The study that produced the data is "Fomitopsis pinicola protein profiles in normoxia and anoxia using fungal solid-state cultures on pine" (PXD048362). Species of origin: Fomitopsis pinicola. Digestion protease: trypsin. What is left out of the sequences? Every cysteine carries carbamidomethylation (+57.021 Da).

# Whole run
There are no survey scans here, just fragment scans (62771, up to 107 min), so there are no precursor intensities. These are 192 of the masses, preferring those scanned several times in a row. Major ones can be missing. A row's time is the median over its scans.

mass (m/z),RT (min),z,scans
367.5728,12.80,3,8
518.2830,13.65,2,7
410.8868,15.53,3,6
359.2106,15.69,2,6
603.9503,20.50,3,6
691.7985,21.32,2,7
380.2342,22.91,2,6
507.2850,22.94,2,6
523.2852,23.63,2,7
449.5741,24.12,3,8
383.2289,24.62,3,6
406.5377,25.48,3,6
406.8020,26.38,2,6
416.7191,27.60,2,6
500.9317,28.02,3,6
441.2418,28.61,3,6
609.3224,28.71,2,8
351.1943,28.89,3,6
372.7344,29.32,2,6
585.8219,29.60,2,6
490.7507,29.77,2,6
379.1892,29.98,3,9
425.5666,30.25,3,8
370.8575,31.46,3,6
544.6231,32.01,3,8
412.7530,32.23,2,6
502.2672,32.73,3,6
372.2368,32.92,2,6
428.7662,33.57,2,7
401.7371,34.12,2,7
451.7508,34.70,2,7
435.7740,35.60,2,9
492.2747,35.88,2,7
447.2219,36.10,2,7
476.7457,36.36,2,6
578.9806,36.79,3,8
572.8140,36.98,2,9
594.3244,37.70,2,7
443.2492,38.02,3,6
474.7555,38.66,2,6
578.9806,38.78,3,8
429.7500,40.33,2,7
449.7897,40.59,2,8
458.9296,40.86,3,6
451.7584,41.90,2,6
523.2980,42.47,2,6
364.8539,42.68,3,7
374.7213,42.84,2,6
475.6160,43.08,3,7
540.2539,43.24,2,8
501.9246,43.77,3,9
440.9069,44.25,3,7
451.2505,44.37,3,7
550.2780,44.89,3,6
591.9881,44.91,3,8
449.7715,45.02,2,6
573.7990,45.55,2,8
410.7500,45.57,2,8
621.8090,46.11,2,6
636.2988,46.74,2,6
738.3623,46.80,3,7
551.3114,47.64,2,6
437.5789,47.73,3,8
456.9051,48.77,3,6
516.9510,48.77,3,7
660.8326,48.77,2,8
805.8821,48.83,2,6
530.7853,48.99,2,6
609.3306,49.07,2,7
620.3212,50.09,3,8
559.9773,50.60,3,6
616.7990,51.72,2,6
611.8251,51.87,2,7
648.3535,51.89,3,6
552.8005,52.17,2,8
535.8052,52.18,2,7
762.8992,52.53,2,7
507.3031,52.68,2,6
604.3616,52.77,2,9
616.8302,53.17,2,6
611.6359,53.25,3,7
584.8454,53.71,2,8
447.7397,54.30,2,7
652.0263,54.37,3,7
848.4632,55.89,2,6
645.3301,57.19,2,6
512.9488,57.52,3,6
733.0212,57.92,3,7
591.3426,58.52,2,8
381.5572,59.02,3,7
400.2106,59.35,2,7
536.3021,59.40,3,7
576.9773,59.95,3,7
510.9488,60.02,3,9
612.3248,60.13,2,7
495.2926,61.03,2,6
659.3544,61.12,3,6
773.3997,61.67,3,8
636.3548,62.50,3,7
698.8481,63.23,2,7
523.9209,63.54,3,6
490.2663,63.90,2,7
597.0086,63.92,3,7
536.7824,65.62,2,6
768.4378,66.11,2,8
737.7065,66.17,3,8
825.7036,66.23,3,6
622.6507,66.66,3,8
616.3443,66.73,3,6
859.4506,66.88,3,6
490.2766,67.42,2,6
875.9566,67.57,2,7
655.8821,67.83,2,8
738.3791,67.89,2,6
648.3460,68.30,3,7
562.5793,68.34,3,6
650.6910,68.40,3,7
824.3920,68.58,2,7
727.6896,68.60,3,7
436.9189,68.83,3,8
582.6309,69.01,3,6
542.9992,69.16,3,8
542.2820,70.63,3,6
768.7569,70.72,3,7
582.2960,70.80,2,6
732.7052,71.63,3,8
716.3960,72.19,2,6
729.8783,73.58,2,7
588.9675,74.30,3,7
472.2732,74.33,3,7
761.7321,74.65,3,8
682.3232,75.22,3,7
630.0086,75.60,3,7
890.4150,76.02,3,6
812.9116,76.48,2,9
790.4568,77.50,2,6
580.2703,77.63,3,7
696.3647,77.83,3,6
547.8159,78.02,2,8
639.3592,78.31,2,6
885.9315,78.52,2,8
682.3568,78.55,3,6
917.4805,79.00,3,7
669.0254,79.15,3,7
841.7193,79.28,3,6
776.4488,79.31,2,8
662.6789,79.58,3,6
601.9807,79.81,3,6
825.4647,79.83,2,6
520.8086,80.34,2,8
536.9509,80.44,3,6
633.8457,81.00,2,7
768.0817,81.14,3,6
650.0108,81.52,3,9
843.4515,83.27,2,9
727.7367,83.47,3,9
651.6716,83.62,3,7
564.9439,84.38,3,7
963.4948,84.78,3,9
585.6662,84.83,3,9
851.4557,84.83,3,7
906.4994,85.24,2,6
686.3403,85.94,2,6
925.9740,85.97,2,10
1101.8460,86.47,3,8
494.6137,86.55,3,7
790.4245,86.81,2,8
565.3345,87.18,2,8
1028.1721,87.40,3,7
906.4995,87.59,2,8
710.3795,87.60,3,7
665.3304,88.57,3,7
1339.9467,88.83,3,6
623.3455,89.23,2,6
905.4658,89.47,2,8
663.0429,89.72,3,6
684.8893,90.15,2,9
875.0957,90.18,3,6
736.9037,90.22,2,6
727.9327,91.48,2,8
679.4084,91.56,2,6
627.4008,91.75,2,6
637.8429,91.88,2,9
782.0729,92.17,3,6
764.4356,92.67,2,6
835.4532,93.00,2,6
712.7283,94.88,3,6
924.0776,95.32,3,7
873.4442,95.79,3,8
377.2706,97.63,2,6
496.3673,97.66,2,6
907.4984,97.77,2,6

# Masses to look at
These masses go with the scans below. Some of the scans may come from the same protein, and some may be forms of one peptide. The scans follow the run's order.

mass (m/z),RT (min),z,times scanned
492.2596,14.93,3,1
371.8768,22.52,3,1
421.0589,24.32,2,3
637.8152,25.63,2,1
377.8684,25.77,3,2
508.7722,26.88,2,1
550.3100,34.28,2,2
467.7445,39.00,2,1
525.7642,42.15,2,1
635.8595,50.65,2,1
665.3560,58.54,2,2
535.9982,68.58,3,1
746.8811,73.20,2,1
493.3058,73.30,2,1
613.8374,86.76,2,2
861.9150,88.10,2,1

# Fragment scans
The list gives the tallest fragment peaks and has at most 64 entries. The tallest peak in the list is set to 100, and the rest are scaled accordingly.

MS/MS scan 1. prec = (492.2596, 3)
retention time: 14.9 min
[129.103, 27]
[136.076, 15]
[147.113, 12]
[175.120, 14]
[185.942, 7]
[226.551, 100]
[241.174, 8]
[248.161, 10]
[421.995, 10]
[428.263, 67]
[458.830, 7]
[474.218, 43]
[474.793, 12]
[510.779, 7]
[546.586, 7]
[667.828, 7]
ID: no confident match

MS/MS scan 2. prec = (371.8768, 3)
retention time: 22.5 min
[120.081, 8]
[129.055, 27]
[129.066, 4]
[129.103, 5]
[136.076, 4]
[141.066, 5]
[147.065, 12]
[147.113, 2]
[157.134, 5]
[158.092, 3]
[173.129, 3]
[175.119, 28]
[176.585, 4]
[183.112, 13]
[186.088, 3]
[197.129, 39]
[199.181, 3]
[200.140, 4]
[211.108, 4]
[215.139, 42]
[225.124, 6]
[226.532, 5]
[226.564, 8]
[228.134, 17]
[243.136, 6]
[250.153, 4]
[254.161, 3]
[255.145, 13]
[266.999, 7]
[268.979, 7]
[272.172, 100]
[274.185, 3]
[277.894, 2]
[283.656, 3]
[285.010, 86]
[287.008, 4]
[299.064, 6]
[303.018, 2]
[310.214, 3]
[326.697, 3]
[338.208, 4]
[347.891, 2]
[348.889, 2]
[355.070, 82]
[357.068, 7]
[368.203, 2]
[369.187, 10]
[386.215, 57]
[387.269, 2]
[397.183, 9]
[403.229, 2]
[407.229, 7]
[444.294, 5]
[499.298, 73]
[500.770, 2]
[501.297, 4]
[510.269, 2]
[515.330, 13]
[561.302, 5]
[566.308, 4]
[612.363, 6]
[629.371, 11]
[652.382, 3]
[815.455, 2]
ID: IGQYHAVGIR (prob. 0.90)
Ions assigned: 136.076 imm(Y), 158.092 y1-NH3+, 175.119 y1+, 326.697 y6++, 444.294 y4+, 500.770 y9++, 515.330 y5+, 652.382 y6+, 815.455 y7+

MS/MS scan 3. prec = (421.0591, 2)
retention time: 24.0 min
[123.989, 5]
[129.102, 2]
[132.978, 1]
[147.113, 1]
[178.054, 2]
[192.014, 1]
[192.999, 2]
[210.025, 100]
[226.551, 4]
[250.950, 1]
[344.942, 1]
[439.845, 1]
ID: no reliable match

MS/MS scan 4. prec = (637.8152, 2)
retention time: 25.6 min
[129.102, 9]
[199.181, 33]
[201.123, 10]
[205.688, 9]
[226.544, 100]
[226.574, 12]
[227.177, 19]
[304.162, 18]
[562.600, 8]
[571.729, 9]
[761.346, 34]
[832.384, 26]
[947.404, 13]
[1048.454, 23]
ID: LITDAPSSADER (prob. 0.90)
Ions assigned: 199.181 a2+, 227.177 b2+, 304.162 y2+, 761.346 y7+, 832.384 y8+, 947.404 y9+, 1048.454 y10+

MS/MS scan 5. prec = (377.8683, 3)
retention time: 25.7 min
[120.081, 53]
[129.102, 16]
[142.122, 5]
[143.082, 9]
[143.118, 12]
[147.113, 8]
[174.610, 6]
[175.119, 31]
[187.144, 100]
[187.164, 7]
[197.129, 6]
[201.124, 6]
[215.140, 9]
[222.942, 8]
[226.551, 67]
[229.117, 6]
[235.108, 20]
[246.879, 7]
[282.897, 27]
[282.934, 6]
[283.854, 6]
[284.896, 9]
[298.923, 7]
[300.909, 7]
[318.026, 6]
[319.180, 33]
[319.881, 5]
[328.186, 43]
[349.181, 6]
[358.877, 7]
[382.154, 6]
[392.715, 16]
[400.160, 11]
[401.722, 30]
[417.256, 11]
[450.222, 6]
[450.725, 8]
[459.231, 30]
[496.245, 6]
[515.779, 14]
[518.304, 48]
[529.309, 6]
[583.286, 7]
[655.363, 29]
ID: TLDFHTNKR (prob. 0.99)
Ions assigned: 120.081 imm(F), 175.119 y1+, 187.144 a2+, 197.129 b2-H2O+, 201.124 internal LD-CO, 215.140 b2+, 229.117 internal LD, 319.180 y5-H2O++, 328.186 y5++, 392.715 y6-H2O++, 400.160 internal DFH, 401.722 y6++, 417.256 y3+, 450.222 y7-H2O++, 450.725 y7-NH3++, 459.231 y7++, 515.779 y8++, 518.304 y4+, 655.363 y5+

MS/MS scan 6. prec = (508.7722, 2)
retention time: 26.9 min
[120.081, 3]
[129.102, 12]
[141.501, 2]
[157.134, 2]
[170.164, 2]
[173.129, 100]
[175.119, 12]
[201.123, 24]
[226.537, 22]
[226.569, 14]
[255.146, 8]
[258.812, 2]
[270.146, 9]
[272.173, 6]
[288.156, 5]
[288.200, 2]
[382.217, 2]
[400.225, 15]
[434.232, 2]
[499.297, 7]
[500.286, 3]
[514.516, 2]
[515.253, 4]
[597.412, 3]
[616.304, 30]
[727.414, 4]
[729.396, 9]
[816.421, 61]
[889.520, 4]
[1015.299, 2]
ID: SLSITDQPR (prob. 0.99)
Ions assigned: 173.129 a2+, 175.119 y1+, 201.123 b2+, 255.146 y2-NH3+, 270.146 b3-H2O+, 272.173 y2+, 288.156 b3+, 382.217 y3-H2O+, 400.225 y3+, 515.253 y4+, 616.304 y5+, 729.396 y6+, 816.421 y7+

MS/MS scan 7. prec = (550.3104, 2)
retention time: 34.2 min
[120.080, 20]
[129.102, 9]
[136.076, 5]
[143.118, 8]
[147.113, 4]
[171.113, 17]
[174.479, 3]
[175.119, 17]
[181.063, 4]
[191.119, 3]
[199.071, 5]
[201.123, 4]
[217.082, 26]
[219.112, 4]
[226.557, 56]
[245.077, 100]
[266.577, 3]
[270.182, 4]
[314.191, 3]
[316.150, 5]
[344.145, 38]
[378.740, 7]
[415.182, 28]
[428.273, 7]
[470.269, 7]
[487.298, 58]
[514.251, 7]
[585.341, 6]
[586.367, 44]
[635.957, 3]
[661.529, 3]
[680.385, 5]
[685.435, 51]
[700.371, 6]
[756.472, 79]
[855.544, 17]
ID: DEVAVVPSKR (prob. 0.99)
Ions assigned: 143.118 internal VA-CO, 171.113 internal VA, 175.119 y1+, 217.082 a2+, 245.077 b2+, 270.182 internal VAV, 316.150 a3+, 344.145 b3+, 378.740 y7++, 415.182 b4+, 428.273 y8++, 470.269 y4-NH3+, 487.298 y4+, 514.251 b5+, 586.367 y5+, 685.435 y6+, 756.472 y7+, 855.544 y8+

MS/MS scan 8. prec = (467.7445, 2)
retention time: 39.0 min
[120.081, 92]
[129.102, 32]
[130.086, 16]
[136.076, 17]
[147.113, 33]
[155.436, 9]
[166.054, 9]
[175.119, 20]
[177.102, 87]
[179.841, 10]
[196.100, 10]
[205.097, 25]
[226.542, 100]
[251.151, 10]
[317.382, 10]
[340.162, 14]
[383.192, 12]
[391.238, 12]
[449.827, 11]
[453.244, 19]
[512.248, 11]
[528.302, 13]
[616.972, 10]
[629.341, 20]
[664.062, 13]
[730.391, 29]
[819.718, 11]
ID: GFTTHLMK (prob. 0.99)
Ions assigned: 120.081 imm(F), 129.102 y1-H2O+, 130.086 y1-NH3+, 147.113 y1+, 177.102 a2+, 205.097 b2+, 251.151 internal HL, 340.162 internal TTH, 391.238 y3+, 453.244 internal TTHL, 528.302 y4+, 629.341 y5+, 730.391 y6+

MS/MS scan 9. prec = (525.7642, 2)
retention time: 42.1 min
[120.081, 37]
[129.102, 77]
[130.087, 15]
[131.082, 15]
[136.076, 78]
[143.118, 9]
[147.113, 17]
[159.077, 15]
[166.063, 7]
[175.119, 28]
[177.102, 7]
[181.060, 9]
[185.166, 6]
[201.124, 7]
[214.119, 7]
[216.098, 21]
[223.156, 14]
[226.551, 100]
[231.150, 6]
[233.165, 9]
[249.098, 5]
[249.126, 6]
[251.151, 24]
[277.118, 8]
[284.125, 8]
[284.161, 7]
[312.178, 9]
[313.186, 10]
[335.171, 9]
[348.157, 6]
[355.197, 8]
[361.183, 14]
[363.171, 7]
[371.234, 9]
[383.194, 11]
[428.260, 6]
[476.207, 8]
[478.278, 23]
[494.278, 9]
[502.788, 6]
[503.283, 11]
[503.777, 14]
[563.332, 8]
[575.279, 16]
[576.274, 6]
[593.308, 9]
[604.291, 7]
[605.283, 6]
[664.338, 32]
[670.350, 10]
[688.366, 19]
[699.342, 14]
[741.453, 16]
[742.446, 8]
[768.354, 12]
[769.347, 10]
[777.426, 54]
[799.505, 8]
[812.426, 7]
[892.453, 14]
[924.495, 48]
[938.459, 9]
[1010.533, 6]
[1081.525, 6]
ID: SAGFLVDEGR (prob. 0.99)
Ions assigned: 120.081 imm(F), 131.082 a2+, 159.077 b2+, 175.119 y1+, 216.098 b3+, 335.171 a4+, 361.183 y3+, 363.171 b4+, 476.207 y4+, 575.279 y5+, 670.350 y6-H2O+, 688.366 y6+, 892.453 y8+

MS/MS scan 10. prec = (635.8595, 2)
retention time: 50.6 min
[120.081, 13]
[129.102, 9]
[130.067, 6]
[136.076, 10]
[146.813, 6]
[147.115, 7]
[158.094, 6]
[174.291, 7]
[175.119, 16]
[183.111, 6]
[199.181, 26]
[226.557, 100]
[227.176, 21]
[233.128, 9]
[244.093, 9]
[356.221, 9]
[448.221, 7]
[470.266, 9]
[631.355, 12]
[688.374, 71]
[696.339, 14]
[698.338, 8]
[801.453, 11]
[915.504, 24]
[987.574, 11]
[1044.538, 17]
ID: ILENIGGAGASLR (prob. 0.99)
Ions assigned: 158.094 y1-NH3+, 175.119 y1+, 199.181 a2+, 227.176 b2+, 244.093 internal EN, 356.221 b3+, 470.266 b4+, 631.355 y7+, 688.374 y8+, 801.453 y9+, 915.504 y10+, 1044.538 y11+

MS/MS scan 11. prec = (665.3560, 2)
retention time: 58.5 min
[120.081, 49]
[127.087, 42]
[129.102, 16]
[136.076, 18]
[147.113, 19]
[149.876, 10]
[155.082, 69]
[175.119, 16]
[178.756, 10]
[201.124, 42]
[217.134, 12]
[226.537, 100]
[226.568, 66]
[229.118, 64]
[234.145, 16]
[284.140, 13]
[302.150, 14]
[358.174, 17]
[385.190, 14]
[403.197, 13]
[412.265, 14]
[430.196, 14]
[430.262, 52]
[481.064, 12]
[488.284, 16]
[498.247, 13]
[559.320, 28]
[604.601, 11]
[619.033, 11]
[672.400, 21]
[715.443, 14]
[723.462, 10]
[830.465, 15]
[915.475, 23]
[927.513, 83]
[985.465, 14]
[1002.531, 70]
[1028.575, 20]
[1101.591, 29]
ID: VEVSNELAEAIR (prob. 0.99)
Ions assigned: 175.119 y1+, 201.124 a2+, 229.118 b2+, 430.196 internal EVSN, 488.284 y4+, 559.320 y5+, 672.400 y6+, 915.475 y8+, 1002.531 y9+, 1101.591 y10+

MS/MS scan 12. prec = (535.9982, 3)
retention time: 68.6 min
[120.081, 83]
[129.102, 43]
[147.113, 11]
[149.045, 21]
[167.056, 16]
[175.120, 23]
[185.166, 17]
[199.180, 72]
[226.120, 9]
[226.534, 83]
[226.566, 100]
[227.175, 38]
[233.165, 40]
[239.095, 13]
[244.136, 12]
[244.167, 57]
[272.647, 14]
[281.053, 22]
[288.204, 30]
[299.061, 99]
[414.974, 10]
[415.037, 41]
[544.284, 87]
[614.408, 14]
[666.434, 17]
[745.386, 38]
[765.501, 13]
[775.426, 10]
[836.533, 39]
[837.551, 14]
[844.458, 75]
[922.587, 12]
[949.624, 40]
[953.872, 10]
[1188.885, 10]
ID: SLRPLVVALIPGQSR (prob. 0.90)
Ions assigned: 175.120 y1+, 272.647 y5++, 544.284 y5+, 666.434 b6+, 765.501 b7+, 836.533 b8+, 949.624 b9+

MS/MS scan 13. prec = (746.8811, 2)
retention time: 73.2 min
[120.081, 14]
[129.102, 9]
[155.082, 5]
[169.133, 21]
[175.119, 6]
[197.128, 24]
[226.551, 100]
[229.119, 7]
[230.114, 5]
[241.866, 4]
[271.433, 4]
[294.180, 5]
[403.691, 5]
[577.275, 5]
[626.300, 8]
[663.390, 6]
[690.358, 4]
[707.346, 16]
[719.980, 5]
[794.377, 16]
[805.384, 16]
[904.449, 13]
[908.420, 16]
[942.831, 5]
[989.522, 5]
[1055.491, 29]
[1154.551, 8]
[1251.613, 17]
ID: AGIPVFNSPFSNSR (prob. 0.99)
Ions assigned: 120.081 imm(F), 175.119 y1+, 626.300 y11++, 707.346 y6+, 794.377 y7+, 908.420 y8+, 1055.491 y9+, 1154.551 y10+, 1251.613 y11+

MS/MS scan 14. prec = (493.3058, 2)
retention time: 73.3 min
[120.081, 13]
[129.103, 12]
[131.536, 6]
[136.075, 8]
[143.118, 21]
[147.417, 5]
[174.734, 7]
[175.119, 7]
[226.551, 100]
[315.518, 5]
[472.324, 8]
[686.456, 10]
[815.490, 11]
ID: GIETILALR (prob. 0.95)
Ions assigned: 143.118 a2+, 175.119 y1+, 472.324 y4+, 686.456 y6+, 815.490 y7+

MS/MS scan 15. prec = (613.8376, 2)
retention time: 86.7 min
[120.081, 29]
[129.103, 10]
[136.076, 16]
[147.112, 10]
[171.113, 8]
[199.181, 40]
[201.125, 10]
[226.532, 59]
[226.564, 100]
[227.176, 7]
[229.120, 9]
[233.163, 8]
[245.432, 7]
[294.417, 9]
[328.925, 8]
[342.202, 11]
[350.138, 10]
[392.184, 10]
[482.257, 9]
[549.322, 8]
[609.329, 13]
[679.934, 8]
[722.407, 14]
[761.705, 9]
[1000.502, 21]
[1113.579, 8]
ID: LLDYIYDALK (prob. 0.99)
Ions assigned: 129.103 y1-H2O+, 136.076 imm(Y), 147.112 y1+, 199.181 a2+, 227.176 b2+, 342.202 b3+, 392.184 internal LDY, 609.329 y5+, 722.407 y6+, 1000.502 y8+, 1113.579 y9+

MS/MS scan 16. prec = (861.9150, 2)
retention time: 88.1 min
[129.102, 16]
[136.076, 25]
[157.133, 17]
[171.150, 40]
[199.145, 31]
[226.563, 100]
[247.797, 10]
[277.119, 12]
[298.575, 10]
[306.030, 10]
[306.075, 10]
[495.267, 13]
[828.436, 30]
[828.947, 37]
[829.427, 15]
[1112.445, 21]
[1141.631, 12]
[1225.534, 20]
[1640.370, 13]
ID: VVEGILDGWDDTFEK (prob. 0.60)
Ions assigned: 129.102 y1-H2O+, 171.150 a2+, 199.145 b2+, 1112.445 y9+, 1225.534 y10+

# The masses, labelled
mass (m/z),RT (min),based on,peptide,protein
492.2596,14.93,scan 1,unknown,-
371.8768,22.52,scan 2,IGQYHAVGIR,Phosphoglycerate dehydrogenase (A0A165T242)
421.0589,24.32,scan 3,unknown,-
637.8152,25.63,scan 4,LITDAPSSADER,MTHFR SAM-binding regulatory domain-containing protein (S8F566)
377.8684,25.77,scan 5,TLDFHTNKR,40S ribosomal protein S17 (A0A165L032)
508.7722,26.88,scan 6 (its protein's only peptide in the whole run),SLSITDQPR,DUF1682-domain-containing protein (A0A165S604) (rests on one peptide)
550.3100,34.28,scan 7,DEVAVVPSKR,40S ribosomal protein S17 (A0A165L032)
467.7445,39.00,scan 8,GFTTHLMK,40S ribosomal protein S17 (A0A165L032)
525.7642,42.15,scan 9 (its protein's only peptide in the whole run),SAGFLVDEGR,A-kinase anchor protein 7-like phosphoesterase domain-containing protein (S8F6T6) (rests on one peptide)
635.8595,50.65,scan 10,ILENIGGAGASLR,MTHFR SAM-binding regulatory domain-containing protein (S8F566)
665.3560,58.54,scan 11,VEVSNELAEAIR,Phospholipid/glycerol acyltransferase domain-containing protein (S8EPE5)
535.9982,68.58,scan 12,SLRPLVVALIPGQSR,Phospholipid/glycerol acyltransferase domain-containing protein (S8EPE5)
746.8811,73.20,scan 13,AGIPVFNSPFSNSR,Phosphoglycerate dehydrogenase (A0A165T242)
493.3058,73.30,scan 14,GIETILALR,MTHFR SAM-binding regulatory domain-containing protein (S8F566)
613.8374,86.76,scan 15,LLDYIYDALK,Phospholipid/glycerol acyltransferase domain-containing protein (S8EPE5)
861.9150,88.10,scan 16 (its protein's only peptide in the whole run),VVEGILDGWDDTFEK (uncertain),"Purine nucleoside permease (S8DRZ9), if the peptide is right (rests on one peptide)"

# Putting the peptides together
- Scans 2 and 13: 2 peptides of Phosphoglycerate dehydrogenase (DAEQUDRAFT_754869, A0A165T242, Daedalea quercina). These scans cover residues 95-104 and 141-154 of its 464 residues.
- Scans 4, 10 and 14: 3 peptides of MTHFR SAM-binding regulatory domain-containing protein (FOMPIDRAFT_1167087, S8F566, Fomitopsis schrenkii). These scans cover residues 102-110, 290-302 and 307-318 of its 605 residues.
- Scans 5, 7 and 8: 3 peptides of 40S ribosomal protein S17 (DAEQUDRAFT_699665, A0A165L032, Daedalea quercina). These scans cover residues 25-33, 36-45 and 52-59 of its 144 residues.
- Scans 11, 12 and 15: 3 peptides of Phospholipid/glycerol acyltransferase domain-containing protein (FOMPIDRAFT_1154639, S8EPE5, Fomitopsis schrenkii). These scans cover residues 313-322, 535-549 and 559-570 of its 779 residues.